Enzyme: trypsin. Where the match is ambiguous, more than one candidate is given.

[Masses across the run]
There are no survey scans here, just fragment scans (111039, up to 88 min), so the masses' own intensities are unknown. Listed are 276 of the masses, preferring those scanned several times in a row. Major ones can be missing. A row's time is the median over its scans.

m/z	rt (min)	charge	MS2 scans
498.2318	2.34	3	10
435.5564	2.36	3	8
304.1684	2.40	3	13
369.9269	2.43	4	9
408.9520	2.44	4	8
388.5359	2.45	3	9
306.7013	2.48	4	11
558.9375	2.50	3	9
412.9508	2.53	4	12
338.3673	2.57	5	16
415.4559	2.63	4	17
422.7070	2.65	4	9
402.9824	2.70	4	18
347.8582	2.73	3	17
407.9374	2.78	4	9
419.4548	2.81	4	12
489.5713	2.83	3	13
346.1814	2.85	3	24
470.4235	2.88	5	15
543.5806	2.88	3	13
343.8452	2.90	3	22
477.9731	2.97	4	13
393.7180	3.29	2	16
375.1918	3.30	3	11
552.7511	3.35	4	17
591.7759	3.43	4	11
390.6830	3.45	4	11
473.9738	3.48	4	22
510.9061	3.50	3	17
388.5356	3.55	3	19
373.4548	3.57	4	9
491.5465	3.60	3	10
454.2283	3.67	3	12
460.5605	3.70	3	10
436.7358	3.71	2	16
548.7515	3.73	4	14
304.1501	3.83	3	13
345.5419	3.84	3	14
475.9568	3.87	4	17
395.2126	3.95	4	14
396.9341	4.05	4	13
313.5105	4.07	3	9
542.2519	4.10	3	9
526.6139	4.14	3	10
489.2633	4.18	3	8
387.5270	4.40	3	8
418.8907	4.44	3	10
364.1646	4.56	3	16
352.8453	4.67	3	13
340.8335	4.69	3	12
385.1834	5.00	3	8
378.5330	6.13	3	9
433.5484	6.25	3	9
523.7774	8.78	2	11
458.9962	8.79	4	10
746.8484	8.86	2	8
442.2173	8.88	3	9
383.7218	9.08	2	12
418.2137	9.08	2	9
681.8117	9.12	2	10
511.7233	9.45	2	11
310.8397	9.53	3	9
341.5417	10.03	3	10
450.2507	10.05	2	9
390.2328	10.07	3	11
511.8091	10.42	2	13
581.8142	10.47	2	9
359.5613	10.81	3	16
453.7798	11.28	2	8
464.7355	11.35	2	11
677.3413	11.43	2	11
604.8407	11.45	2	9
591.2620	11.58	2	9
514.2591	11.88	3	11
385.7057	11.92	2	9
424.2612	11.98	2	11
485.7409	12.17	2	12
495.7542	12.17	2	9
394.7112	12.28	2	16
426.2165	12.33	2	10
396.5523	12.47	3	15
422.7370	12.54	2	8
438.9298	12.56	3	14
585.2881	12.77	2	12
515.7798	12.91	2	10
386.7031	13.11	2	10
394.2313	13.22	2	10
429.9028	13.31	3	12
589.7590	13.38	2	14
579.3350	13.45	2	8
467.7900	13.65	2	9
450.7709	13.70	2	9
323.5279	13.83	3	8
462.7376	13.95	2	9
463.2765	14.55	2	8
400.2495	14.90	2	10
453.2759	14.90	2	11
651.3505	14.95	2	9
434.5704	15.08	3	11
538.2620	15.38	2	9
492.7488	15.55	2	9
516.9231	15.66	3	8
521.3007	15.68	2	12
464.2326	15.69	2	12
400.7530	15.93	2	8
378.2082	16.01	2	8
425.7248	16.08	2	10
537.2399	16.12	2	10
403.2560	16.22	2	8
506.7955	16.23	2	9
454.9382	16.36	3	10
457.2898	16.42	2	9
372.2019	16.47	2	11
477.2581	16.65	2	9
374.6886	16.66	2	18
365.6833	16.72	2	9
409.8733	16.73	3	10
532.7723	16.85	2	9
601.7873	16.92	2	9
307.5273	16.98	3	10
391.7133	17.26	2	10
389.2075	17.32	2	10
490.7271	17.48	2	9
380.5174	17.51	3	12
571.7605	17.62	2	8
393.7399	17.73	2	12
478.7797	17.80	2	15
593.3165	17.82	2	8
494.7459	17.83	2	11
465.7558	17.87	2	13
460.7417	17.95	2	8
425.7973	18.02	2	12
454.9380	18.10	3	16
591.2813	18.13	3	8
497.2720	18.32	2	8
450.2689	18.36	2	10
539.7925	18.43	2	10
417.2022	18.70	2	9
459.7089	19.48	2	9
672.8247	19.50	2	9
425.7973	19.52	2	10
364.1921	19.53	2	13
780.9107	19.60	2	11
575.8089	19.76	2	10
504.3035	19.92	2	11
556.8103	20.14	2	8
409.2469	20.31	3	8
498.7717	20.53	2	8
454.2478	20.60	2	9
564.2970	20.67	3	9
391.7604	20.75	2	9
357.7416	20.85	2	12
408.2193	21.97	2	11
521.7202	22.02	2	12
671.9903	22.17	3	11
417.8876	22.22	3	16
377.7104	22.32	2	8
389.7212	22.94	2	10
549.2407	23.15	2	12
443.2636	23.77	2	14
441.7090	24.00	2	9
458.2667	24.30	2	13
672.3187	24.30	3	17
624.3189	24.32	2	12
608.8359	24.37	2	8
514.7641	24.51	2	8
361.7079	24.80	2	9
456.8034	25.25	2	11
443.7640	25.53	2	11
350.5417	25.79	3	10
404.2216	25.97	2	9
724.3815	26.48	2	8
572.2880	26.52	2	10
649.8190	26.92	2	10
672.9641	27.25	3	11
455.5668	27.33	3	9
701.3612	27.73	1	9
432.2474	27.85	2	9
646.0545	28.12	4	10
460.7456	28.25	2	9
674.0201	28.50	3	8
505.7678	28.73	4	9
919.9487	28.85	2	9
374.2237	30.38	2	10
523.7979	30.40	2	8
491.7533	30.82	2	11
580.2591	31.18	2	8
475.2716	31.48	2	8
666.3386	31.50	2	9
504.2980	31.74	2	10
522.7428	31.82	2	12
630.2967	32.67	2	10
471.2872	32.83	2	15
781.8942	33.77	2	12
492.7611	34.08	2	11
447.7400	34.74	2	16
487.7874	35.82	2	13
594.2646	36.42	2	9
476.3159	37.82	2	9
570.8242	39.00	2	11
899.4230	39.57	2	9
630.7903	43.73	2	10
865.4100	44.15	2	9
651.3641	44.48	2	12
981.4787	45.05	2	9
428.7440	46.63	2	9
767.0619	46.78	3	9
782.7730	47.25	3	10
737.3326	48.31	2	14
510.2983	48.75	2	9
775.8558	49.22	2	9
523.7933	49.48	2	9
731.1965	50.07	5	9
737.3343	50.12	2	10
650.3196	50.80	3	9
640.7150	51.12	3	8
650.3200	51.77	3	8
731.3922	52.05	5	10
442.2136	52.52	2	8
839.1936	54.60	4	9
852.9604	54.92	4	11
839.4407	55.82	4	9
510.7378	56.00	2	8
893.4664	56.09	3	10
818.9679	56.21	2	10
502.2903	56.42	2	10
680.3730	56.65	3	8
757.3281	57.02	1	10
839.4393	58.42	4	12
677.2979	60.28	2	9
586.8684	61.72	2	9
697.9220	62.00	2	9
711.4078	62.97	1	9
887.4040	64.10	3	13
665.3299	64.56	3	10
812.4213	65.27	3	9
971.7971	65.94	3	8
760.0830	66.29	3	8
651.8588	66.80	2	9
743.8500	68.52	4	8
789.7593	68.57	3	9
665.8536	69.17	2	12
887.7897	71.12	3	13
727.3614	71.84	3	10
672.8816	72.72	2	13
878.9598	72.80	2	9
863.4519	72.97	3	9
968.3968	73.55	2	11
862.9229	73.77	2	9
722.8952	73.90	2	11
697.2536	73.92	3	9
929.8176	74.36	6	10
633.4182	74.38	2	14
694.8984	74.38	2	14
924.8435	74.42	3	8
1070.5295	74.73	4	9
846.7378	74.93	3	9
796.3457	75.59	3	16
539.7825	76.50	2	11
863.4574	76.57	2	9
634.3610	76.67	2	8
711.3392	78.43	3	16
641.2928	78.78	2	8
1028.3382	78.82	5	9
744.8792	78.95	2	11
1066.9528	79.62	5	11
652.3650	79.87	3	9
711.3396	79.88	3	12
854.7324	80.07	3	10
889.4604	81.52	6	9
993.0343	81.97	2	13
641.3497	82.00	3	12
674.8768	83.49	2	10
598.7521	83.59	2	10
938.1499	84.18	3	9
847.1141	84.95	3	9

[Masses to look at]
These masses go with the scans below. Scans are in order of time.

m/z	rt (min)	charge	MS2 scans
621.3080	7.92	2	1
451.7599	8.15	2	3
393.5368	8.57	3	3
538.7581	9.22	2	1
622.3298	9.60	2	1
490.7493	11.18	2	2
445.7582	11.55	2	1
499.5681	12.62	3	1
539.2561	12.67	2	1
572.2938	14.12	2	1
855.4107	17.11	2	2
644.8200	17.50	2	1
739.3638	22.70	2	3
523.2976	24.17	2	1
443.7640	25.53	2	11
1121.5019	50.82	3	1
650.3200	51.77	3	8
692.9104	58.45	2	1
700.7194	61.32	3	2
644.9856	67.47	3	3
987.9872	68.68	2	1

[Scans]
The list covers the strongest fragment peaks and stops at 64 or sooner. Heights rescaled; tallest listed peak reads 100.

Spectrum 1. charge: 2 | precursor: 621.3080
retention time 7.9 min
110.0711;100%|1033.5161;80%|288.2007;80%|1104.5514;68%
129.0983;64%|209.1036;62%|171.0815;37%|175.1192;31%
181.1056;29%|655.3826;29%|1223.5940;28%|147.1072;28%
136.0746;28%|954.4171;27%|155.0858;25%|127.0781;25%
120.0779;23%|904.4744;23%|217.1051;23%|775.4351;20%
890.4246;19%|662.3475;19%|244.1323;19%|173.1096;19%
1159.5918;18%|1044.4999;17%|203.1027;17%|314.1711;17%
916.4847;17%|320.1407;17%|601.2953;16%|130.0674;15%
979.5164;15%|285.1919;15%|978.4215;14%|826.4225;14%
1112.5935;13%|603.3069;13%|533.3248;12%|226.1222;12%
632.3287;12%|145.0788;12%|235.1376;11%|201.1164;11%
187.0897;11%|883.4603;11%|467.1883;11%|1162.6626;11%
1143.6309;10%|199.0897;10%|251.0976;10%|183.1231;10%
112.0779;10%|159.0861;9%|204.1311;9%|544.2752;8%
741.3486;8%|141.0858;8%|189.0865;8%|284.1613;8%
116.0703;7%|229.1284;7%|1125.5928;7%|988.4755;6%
Best hit: HAEEISTADLR
Assignment confidence: 99%
Explained peaks:
110.07,immonium H
175.12,y1
189.09,int(ST)
209.10,b2
288.20,y2
467.19,b4
662.35,y6
775.44,y7
904.47,y8
954.42,b9
1033.52,y9
1104.55,y10

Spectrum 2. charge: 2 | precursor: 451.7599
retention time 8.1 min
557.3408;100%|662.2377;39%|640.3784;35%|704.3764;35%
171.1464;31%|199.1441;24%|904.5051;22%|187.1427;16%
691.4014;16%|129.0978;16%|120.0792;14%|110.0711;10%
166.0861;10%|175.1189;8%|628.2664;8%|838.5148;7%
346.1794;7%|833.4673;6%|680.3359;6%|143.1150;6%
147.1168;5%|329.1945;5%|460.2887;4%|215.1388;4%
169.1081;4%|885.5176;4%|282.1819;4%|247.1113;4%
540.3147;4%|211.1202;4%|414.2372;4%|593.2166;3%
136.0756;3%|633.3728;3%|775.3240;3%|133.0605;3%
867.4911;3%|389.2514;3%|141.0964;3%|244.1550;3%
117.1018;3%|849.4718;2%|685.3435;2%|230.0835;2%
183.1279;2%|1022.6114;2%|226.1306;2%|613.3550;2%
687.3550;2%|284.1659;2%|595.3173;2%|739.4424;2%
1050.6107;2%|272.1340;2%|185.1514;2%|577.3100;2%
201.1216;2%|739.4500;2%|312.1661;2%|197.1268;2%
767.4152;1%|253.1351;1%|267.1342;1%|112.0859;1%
Best hit: VVM[Oxidation]PALTR
Assignment confidence: 99%
Explained peaks:
112.09,immonium R-NH3
171.15,a2
175.12,y1
187.14,int(LT-CO)
197.13,int(LT-H2O)
199.14,b2
215.14,int(LT)
247.11,int(VM[Oxidation])
282.18,b3-CH4SO
346.18,b3
389.25,y3
460.29,y4
540.31,y5-NH3
557.34,y5
640.38,y6-CH4SO
687.36,y6-NH3
704.38,y6
739.45,y7-CH4SO

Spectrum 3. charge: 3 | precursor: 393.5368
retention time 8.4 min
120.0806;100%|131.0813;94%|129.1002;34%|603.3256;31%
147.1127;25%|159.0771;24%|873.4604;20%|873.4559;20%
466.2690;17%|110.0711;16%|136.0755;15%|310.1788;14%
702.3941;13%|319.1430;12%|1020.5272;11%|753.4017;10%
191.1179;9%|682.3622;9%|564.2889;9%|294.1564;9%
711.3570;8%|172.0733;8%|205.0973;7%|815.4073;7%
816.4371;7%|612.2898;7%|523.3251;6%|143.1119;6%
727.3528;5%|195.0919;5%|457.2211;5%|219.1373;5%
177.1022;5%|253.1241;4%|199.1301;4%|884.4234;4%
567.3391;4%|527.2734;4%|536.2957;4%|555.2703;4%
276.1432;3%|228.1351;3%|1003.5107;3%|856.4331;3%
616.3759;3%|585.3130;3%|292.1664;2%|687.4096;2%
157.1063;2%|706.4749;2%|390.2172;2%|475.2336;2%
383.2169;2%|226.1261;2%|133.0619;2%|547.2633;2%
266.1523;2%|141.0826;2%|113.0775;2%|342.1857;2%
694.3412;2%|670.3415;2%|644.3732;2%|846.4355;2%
Best hit: SAFGNVHGVYK
Assignment confidence: 99%
Explained peaks:
110.07,immonium H
120.08,immonium F
131.08,a2
136.08,immonium Y
147.11,y1
159.08,b2
172.07,int(GN)
177.10,int(FG-CO)
205.10,int(FG)
292.17,y2-H2O
294.16,int(VHG)
310.18,y2
319.14,int(FGN)
457.22,int(HGVY)
466.27,y4
603.33,y5
702.39,y6
816.44,y7
856.43,y8-NH3
873.46,y8
1003.51,y9-NH3
1020.53,y9

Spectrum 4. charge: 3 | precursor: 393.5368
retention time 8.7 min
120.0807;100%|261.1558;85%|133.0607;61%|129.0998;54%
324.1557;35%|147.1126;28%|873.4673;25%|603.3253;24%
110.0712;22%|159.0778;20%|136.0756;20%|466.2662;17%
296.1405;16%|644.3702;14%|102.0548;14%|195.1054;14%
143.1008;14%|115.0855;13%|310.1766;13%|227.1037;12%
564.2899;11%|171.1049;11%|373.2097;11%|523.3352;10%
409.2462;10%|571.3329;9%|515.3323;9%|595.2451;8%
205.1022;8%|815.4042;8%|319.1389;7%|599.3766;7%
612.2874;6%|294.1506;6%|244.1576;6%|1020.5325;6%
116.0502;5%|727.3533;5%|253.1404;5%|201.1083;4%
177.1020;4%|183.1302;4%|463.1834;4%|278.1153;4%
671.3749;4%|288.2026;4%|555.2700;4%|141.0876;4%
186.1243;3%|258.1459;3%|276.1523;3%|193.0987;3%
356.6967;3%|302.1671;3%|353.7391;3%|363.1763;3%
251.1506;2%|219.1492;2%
The same precursor as scan 3 and at about the same time. Shared peaks include scan 3's b2, y1, y2, y4, y5, y8 and y9.
Best hit: SAFGNVHGVYK
Assignment confidence: 99%
Explained peaks:
110.07,immonium H
120.08,immonium F
136.08,immonium Y
147.11,y1
159.08,b2
302.17,y5²⁺
310.18,y2
319.14,int(FGN)
409.25,y3
466.27,y4
603.33,y5
873.47,y8
1020.53,y9

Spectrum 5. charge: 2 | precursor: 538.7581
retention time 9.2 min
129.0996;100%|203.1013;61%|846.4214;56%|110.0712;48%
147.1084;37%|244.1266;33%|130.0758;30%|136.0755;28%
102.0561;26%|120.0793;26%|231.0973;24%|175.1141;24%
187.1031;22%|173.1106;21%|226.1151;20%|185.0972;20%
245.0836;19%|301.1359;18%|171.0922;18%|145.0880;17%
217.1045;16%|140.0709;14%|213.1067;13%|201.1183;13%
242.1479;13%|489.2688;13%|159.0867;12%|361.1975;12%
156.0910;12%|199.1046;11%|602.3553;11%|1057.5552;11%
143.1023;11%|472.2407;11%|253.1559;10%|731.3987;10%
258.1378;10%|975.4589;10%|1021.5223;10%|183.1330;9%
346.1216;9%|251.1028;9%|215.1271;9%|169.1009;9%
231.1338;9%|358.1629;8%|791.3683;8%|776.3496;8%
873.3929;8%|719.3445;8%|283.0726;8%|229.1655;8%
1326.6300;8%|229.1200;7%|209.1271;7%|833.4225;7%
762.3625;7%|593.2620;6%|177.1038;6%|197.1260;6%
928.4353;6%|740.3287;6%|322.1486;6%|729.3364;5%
Best hit: TEDEVQDLK
Assignment confidence: 98%
Explained peaks:
102.06,immonium E
203.10,a2
231.10,b2
346.12,b3
602.36,y5
731.40,y6
846.42,y7
975.46,y8

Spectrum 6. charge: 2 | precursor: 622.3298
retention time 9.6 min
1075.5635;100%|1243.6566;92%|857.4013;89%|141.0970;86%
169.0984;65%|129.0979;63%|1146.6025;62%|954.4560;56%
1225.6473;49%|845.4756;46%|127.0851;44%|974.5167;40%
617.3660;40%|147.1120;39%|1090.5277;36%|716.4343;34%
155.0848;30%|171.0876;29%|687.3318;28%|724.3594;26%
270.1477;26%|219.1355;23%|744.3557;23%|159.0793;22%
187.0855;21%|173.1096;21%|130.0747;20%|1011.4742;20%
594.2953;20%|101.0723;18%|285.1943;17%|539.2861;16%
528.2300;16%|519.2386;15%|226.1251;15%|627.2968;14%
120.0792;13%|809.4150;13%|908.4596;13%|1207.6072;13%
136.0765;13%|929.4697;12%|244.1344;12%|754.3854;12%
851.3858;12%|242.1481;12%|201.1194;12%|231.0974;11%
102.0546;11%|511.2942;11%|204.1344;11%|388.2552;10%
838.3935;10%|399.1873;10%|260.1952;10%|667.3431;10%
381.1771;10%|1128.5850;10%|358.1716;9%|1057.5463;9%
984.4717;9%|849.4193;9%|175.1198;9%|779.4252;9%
Best hit: PATEEVTQQLK
Assignment confidence: 99%
Explained peaks:
101.07,immonium Q
102.05,immonium E
147.11,y1
169.10,b2
242.15,a3
260.20,y2
270.15,b3
358.17,int(TQQ)
381.18,b4-H2O
388.26,y3
399.19,b4
528.23,b5
617.37,y5
627.30,b6
716.43,y6
838.39,b8-H2O
845.48,y7
974.52,y8
984.47,b9
1057.55,y9-H2O
1075.56,y9
1128.59,y10-H2O
1146.60,y10
1243.66,precursor

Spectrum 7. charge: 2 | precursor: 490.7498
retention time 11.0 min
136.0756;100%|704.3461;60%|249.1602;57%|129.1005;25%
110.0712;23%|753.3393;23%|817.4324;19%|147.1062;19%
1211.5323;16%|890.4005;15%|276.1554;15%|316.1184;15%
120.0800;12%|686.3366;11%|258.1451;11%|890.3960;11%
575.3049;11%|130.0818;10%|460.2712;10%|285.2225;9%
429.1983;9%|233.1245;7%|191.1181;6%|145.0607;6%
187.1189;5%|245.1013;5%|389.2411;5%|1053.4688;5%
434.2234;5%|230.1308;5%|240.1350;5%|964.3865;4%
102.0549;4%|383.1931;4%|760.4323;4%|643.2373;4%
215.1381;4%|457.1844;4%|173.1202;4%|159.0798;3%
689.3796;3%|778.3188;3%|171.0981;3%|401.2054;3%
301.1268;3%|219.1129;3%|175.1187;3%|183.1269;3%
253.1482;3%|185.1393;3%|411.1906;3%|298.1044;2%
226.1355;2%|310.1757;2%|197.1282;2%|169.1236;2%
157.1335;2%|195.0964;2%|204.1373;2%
Best hit: YIEDAIEK
Assignment confidence: 99%
Explained peaks:
102.05,immonium E
136.08,immonium Y
249.16,a2
258.15,y2-H2O
276.16,y2
389.24,y3
429.20,int(IEDA)
575.30,y5
686.34,y6-H2O
704.35,y6
817.43,y7

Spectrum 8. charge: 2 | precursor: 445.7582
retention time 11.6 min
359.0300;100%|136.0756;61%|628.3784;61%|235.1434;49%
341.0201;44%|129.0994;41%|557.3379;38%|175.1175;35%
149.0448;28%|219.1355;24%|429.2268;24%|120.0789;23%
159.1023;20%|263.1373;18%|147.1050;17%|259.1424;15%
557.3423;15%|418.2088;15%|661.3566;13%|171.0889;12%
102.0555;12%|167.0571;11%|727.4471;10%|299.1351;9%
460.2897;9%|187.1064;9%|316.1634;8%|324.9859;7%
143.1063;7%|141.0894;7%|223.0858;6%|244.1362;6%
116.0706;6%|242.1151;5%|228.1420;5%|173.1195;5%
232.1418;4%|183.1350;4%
Best hit: YVAPTALR
Assignment confidence: 99%
Explained peaks:
136.08,immonium Y
175.12,y1
235.14,a2
263.14,b2
316.16,b3-H2O
460.29,y4
557.34,y5
628.38,y6
727.45,y7

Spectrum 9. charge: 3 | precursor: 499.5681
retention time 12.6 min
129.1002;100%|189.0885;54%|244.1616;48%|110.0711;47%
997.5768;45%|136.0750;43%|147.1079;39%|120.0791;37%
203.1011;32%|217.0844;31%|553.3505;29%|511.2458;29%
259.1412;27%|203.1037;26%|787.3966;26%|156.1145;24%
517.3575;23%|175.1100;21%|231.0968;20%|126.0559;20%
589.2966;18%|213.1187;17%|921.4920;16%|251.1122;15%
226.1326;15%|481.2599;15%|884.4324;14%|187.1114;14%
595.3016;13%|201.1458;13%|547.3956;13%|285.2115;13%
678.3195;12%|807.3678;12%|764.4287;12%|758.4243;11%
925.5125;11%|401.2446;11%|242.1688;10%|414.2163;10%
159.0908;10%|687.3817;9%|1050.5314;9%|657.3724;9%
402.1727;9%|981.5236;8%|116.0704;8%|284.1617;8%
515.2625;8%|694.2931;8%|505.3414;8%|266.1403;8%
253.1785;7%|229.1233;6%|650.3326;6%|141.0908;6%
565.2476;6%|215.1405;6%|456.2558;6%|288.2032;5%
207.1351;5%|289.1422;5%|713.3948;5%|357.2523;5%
Best hit: SETEEYTYHIPK
Assignment confidence: 99%
Explained peaks:
110.07,immonium H
136.08,immonium Y
189.09,a2
217.08,b2
244.16,y2
357.25,y3
414.22,int(YHI)
515.26,int(TYHI)
565.25,int(YTYH)
657.37,y5
758.42,y6
921.49,y7
1050.53,y8

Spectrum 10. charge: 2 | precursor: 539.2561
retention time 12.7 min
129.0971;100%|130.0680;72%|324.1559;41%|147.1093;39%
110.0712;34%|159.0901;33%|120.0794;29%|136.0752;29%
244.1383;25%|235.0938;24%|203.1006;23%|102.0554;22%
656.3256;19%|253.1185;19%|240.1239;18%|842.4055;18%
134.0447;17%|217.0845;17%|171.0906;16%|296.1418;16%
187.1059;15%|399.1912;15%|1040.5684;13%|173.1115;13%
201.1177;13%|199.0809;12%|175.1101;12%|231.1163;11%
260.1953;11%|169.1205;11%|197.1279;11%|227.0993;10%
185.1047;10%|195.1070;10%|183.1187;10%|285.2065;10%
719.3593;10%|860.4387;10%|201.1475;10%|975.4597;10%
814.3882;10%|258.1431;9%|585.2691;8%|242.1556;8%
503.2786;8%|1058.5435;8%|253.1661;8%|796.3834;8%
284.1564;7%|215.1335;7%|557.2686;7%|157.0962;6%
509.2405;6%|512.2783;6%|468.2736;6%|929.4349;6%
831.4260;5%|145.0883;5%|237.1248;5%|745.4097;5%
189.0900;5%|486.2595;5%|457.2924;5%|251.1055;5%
Best hit: TEDEVQDLK via the M+1 peak
Assignment confidence: 35%
Not ruled out: something else (confidence 65%)
Explained peaks:
102.06,immonium E
203.10,a2
260.20,y2
486.26,y4-NH3
503.28,y4
975.46,y8

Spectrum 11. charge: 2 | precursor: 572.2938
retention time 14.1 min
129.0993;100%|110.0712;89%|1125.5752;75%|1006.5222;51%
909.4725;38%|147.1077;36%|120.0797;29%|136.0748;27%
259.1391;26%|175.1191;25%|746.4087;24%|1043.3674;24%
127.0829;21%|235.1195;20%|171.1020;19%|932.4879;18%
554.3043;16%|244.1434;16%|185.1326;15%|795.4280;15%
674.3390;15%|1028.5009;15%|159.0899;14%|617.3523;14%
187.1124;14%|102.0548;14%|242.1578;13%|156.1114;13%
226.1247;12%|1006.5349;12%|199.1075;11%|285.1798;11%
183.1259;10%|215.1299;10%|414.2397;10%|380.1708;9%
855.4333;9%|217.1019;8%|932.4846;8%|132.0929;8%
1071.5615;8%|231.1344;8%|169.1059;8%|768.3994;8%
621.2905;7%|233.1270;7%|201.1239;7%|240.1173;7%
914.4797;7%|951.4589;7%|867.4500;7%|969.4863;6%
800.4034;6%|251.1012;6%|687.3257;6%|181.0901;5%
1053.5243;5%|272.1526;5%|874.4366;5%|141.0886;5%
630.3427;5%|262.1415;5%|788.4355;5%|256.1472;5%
Best hit: HPYELSLER
Assignment confidence: 98%
Explained peaks:
102.05,immonium E
110.07,immonium H
136.07,immonium Y
175.12,y1
235.12,b2
380.17,b3-H2O
617.35,y5
746.41,y6
909.47,y7
951.46,b8-H2O
969.49,b8
1006.52,y8

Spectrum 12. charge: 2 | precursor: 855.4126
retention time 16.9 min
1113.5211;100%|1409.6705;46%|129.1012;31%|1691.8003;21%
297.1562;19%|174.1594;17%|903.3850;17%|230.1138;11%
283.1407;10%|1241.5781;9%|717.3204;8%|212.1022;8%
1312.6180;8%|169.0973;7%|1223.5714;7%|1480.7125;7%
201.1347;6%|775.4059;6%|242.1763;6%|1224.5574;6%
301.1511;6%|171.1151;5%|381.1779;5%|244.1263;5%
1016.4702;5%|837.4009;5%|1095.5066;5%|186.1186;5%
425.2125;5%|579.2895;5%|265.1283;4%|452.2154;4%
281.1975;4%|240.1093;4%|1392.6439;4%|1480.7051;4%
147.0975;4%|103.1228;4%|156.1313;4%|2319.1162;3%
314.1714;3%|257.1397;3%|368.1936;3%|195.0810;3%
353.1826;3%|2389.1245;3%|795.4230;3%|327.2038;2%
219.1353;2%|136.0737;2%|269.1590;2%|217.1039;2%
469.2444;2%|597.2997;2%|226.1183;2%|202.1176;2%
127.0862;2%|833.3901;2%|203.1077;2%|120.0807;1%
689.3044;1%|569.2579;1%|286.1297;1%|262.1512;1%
Best hit: QTAPAQPIGEYEYSR
Assignment confidence: 99%
Explained peaks:
136.07,immonium Y
169.10,int(AP)
202.12,a2
212.10,b2-H2O
226.12,int(QP)
230.11,b2
262.15,y2
283.14,b3-H2O
297.16,int(PAQ)
301.15,b3
368.19,int(APAQ)
381.18,b4-NH3
425.21,y3
452.22,b5-NH3
469.24,b5
579.29,b6-H2O
597.30,b6
717.32,y5
903.39,y7
1016.47,y8
1095.51,y9-H2O
1113.52,y9
1223.57,y10-H2O
1224.56,y10-NH3
1241.58,y10
1312.62,y11
1392.64,y12-NH3
1409.67,y12
1480.71,y13

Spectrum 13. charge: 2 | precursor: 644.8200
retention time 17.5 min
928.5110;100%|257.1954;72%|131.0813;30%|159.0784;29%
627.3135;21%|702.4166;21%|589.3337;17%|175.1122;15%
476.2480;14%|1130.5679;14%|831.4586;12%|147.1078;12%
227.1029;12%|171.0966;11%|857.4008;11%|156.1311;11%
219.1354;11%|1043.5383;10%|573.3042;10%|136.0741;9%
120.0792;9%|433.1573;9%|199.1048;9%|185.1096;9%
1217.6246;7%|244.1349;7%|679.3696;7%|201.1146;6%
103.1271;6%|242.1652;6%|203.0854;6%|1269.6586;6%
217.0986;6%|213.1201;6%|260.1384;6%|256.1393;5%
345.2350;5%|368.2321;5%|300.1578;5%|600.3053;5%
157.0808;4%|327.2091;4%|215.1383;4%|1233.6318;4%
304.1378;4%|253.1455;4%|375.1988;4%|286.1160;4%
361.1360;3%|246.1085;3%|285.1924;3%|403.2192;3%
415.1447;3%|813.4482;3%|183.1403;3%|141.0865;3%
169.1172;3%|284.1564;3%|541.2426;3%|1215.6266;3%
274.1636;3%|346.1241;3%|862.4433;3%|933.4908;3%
Best hit: SASDPELLTAER
Assignment confidence: 99%
Explained peaks:
131.08,a2
159.08,b2
215.14,int(LT)
227.10,int(PE)
246.11,b3
361.14,b4
375.20,y3
476.25,y4
589.33,y5
702.42,y6
813.45,y7-H2O
831.46,y7
928.51,y8
1043.54,y9
1130.57,y10

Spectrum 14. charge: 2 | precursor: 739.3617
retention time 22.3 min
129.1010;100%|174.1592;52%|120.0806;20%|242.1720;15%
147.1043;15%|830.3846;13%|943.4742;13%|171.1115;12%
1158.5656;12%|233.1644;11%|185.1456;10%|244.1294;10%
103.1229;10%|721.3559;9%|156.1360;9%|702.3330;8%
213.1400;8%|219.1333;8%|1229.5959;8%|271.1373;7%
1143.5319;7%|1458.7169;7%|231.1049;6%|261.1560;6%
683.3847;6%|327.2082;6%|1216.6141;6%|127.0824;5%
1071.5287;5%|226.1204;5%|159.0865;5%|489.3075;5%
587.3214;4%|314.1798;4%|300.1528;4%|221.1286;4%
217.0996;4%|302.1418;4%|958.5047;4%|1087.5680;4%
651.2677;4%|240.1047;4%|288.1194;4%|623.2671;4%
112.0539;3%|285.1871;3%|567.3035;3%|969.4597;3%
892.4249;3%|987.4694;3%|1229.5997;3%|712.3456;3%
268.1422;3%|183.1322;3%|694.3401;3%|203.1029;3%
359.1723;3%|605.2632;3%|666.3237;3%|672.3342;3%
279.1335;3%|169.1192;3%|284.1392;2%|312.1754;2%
Best hit: FTASQLQDQFHR
Assignment confidence: 90%
Explained peaks:
120.08,immonium F
221.13,a2
312.18,y2
702.33,y5
830.38,y6
943.47,y7
1071.53,y8
1158.57,y9
1229.60,y10

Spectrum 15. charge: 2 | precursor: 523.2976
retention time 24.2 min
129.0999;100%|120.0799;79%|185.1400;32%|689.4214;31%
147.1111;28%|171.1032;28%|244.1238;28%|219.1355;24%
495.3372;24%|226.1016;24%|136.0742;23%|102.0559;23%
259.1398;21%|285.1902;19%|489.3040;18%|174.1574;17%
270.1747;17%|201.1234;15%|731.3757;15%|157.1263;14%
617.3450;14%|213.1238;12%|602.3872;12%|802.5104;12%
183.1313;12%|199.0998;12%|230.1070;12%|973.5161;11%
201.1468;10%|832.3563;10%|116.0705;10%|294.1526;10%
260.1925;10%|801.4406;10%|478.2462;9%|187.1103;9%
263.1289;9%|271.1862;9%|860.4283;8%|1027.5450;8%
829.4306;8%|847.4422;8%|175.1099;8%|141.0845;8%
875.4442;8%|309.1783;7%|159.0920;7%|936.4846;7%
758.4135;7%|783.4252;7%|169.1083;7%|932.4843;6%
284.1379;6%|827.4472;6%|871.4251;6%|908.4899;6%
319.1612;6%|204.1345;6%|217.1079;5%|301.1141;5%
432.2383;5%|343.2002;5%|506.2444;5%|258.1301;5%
Best hit: ENLSLTQIK
Assignment confidence: 90%
Explained peaks:
102.06,a1
147.11,y1
260.19,y2
489.30,y4
602.39,y5
689.42,y6
802.51,y7

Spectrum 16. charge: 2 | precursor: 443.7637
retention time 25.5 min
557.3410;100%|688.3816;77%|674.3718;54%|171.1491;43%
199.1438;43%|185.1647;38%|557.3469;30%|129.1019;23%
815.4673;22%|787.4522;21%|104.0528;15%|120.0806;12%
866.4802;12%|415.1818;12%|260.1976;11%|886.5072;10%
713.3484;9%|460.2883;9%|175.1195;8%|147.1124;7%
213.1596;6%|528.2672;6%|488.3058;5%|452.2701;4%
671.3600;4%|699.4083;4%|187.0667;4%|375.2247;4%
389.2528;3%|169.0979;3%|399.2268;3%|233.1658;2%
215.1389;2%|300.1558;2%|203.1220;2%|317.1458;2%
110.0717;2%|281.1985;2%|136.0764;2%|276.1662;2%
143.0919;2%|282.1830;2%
Against scan 2, this peptide measures about 15.99 Da lighter. Shared peaks include that scan's b2, y1, y3, y4 and y5. Shifted by that mass: scan 2's y6 to 688.38.
Best hit: VVMPALTR
Assignment confidence: 99%
Explained peaks:
104.05,immonium M
169.10,int(PA)
171.15,a2
175.12,y1
199.14,b2
215.14,int(LT)
276.17,y2
282.18,int(PAL)
389.25,y3
460.29,y4
557.34,y5
671.36,y6-NH3
688.38,y6
787.45,y7

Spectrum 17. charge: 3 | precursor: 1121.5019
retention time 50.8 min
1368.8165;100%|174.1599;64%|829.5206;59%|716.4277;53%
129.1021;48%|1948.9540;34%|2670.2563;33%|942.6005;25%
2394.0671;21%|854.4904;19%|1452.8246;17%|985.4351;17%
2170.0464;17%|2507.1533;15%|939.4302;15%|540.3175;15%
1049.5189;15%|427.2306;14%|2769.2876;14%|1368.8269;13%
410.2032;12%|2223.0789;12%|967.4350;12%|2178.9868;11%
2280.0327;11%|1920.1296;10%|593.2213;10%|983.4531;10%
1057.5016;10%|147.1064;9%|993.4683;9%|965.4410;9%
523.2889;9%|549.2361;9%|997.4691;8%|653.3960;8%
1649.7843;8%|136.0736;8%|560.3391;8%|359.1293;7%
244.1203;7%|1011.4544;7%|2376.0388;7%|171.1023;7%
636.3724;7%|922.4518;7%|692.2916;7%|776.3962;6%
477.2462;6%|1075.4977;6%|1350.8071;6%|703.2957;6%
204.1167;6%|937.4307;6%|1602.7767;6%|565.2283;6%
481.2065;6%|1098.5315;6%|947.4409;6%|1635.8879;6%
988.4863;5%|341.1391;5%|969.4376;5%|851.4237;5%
Best hit: N[Deamidated]GADYAVYINTGQEFDGSDAGARPDEAVSWGK via the M+1 peak
Assignment confidence: 90%
Explained peaks:
129.10,y1-H2O
136.07,immonium Y
477.25,y4
565.23,a6
593.22,b6
692.29,b7
776.40,y7
988.49,y9
1602.78,y16
2178.99,y21
2280.03,y22
2376.04,y23-H2O
2394.07,y23
2507.15,y24
2670.26,y25
2769.29,y26

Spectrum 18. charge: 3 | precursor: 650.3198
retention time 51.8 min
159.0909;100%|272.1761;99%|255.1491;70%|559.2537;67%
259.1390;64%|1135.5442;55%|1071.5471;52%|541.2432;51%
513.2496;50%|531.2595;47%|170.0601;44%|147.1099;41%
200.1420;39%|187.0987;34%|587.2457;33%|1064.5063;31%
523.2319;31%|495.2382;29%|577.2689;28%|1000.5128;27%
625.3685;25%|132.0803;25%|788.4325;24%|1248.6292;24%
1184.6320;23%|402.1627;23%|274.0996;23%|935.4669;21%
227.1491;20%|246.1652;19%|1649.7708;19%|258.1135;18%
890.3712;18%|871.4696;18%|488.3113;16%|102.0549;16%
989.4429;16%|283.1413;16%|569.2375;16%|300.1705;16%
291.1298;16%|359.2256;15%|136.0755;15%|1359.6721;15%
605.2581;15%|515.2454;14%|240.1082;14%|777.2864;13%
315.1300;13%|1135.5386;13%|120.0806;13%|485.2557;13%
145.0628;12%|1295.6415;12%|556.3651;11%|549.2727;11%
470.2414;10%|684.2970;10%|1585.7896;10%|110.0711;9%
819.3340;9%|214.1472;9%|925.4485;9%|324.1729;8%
Best hit: WLSGEQLAEM[Oxidation]YHELVK
Assignment confidence: 99%
Explained peaks:
102.05,immonium E
110.07,immonium H
136.08,immonium Y
147.11,y1
159.09,immonium W
272.18,a2
300.17,b2
315.13,int(GEQ)
402.16,int(SGEQ)
488.31,y4
625.37,y5
684.30,b6-NH3
788.43,y6
871.47,y7-CH4SO
935.47,y7
1000.51,y8-CH4SO
1064.51,y8
1071.55,y9-CH4SO
1135.54,y9
1184.63,y10-CH4SO
1248.63,y10
1359.67,y11-NH3
1585.79,y14-CH4SO
1649.77,y14

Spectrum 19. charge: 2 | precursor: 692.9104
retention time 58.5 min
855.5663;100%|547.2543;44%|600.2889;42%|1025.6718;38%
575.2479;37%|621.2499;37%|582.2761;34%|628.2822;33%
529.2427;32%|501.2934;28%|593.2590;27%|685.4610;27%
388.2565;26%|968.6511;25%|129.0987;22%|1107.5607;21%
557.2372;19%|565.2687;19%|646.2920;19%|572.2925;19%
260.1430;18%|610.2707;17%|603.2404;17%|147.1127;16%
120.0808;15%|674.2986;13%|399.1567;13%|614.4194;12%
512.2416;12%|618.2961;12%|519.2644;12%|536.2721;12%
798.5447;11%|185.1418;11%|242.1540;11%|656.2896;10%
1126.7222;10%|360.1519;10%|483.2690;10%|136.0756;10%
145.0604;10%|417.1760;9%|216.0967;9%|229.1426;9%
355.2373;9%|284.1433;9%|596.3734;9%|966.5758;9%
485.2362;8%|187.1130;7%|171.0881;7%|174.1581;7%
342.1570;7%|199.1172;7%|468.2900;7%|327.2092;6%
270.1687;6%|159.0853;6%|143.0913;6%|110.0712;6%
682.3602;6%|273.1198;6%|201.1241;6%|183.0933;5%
Best hit: SGNTGIGLALIGAIK
Assignment confidence: 99%
Explained peaks:
145.06,b2
147.11,y1
273.12,int(GNT)
360.15,b4
388.26,y4
417.18,b5
512.24,b6-H2O
614.42,y6
685.46,y7
798.54,y8
855.57,y9
968.65,y10
1025.67,y11
1126.72,y12

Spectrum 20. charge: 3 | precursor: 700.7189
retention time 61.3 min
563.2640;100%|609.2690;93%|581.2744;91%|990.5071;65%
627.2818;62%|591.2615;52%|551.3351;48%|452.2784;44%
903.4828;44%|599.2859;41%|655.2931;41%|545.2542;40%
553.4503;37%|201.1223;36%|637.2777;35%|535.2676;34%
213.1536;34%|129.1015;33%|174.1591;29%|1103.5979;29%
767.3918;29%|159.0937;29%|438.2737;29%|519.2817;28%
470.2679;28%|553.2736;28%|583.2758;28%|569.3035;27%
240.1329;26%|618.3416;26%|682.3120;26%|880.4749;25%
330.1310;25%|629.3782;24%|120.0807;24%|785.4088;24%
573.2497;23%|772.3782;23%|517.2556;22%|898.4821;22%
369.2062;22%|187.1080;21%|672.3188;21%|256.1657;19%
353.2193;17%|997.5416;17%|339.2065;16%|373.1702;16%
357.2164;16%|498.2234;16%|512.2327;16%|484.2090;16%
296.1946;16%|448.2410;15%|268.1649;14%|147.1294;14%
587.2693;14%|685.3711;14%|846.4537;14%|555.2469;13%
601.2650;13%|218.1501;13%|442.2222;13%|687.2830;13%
Best hit: VLINDETIVLSGDLVATEAK
Assignment confidence: 99%
Explained peaks:
129.10,y1-H2O
201.12,y2-NH3
218.15,y2
357.22,y7-H2O²⁺
373.17,int(LSGD)
448.24,y4
519.28,y5
618.34,y6
767.39,b7-H2O
785.41,b7
846.45,y8
880.47,b8-H2O
898.48,b8
903.48,y9
990.51,y10
997.54,b9
1103.60,y11

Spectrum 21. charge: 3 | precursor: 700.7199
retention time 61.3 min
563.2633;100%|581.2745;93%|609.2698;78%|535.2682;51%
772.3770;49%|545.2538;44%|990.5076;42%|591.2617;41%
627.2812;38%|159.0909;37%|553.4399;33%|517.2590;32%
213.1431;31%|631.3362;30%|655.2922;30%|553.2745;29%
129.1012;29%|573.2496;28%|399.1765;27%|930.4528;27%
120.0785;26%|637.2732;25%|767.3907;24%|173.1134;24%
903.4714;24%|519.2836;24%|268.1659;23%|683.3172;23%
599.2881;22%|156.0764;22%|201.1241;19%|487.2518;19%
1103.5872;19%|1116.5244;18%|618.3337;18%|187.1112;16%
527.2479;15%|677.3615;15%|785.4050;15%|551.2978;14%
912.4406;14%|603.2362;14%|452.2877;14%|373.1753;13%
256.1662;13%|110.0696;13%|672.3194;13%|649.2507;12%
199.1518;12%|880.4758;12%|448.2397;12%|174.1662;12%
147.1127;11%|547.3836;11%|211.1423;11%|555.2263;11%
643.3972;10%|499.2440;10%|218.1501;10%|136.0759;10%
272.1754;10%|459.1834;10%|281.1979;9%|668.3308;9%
The same precursor as scan 20 and at about the same time. Shared peaks include that scan's b7, y2, y4, y5, y9, y10 and y11.
Best hit: VLINDETIVLSGDLVATEAK
Assignment confidence: 90%
Explained peaks:
129.10,y1-H2O
147.11,y1
201.12,y2-NH3
218.15,y2
448.24,y4
487.25,y10-NH3²⁺
519.28,y5
767.39,b7-H2O
785.41,b7
880.48,b8-H2O
903.47,y9
990.51,y10
1103.59,y11

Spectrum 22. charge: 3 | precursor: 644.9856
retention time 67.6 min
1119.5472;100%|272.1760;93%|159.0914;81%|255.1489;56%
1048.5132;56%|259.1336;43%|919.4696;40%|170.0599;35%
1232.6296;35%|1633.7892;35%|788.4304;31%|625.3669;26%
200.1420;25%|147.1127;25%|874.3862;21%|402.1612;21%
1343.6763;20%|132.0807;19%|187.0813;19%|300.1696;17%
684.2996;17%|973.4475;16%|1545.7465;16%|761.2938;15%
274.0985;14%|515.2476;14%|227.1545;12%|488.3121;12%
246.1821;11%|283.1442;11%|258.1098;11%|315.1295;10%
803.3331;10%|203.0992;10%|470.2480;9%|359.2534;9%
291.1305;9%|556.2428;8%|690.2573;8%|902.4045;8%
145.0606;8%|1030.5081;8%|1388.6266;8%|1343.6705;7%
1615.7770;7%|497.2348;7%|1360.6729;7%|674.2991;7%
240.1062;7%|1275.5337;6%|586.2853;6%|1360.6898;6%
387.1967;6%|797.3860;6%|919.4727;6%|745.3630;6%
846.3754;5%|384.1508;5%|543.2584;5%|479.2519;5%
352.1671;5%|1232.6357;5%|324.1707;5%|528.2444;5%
Against scan 18, this peptide measures about 16.00 Da lighter. Shared peaks include scan 18's b2, y1, y4, y5 and y6. Moved by the same mass: that scan's y7 to 919.47, y8 to 1048.51, y9 to 1119.55, y10 to 1232.64, y14 to 1633.79.
Best hit: WLSGEQLAEMYHELVK
Assignment confidence: 90%
Explained peaks:
145.06,int(SG)
147.11,y1
159.09,immonium W
246.18,y2
258.11,int(EQ)
272.18,a2
300.17,b2
315.13,int(GEQ)
402.16,int(SGEQ)
488.31,y4
543.26,int(YHEL)
625.37,y5
684.30,b6-NH3
745.36,y12²⁺
788.43,y6
797.39,b7-NH3
919.47,y7
1030.51,y8-H2O
1048.51,y8
1119.55,y9
1232.64,y10
1343.67,y11-NH3
1360.69,y11
1615.78,y14-H2O
1633.79,y14

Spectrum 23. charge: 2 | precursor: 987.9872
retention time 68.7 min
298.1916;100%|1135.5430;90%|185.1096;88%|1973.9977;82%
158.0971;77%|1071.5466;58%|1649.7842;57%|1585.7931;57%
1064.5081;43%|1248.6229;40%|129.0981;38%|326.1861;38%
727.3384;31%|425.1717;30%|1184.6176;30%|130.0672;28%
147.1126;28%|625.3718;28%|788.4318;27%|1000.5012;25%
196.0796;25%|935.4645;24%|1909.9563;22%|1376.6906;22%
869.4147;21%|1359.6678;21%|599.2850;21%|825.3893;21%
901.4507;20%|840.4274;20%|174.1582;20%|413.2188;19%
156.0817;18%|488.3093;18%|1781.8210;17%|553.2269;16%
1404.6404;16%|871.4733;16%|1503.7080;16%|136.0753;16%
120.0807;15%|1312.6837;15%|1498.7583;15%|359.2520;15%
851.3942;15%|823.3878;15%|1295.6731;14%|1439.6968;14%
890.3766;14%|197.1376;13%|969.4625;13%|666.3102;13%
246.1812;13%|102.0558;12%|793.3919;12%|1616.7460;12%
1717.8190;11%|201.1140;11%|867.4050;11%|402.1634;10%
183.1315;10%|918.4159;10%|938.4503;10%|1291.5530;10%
Compared with scan 18, the neutral mass is about 26.02 Da heavier. Recurring here: that scan's y4, y5, y6, y7, y8, y9, y10 and y14. Moved by the same mass: that scan's b2 to 326.19.
Best hit: [Delta:H(2)C(2)]-WLSGEQLAEM[Oxidation]YHELVK
Assignment confidence: 85%
Not ruled out: something else (confidence 15%)
Explained peaks:
102.06,immonium E
136.08,immonium Y
147.11,y1
185.11,a1
246.18,y2
298.19,a2
326.19,b2
402.16,int(SGEQ)
413.22,b3
488.31,y4
599.29,b5
625.37,y5
727.34,b6
788.43,y6
793.39,y14-CH4SO²⁺
823.39,b7-NH3
825.39,y14²⁺
840.43,b7
871.47,y7-CH4SO
935.46,y7
1064.51,y8
1071.55,y9-CH4SO
1135.54,y9
1248.62,y10
1312.68,y11-CH4SO
1359.67,y11-NH3
1376.69,y11
1498.76,y13-CH4SO
1585.79,y14-CH4SO
1649.78,y14

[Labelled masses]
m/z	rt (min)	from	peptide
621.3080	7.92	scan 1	HAEEISTADLR
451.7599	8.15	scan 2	VVM[Oxidation]PALTR
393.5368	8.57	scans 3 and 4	SAFGNVHGVYK
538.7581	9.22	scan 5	TEDEVQDLK
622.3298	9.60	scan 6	PATEEVTQQLK
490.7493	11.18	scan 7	YIEDAIEK
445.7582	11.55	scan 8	YVAPTALR
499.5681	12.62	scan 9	SETEEYTYHIPK
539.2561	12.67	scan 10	TEDEVQDLK via the M+1 peak (only a guess)
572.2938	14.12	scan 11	HPYELSLER
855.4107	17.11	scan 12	QTAPAQPIGEYEYSR
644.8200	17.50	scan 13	SASDPELLTAER
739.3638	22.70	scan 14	FTASQLQDQFHR
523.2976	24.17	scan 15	ENLSLTQIK
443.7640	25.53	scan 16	VVMPALTR
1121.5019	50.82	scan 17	N[Deamidated]GADYAVYINTGQEFDGSDAGARPDEAVSWGK via the M+1 peak
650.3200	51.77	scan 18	WLSGEQLAEM[Oxidation]YHELVK
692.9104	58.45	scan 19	SGNTGIGLALIGAIK
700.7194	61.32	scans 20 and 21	VLINDETIVLSGDLVATEAK
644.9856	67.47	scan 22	WLSGEQLAEMYHELVK
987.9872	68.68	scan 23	[Delta:H(2)C(2)]-WLSGEQLAEM[Oxidation]YHELVK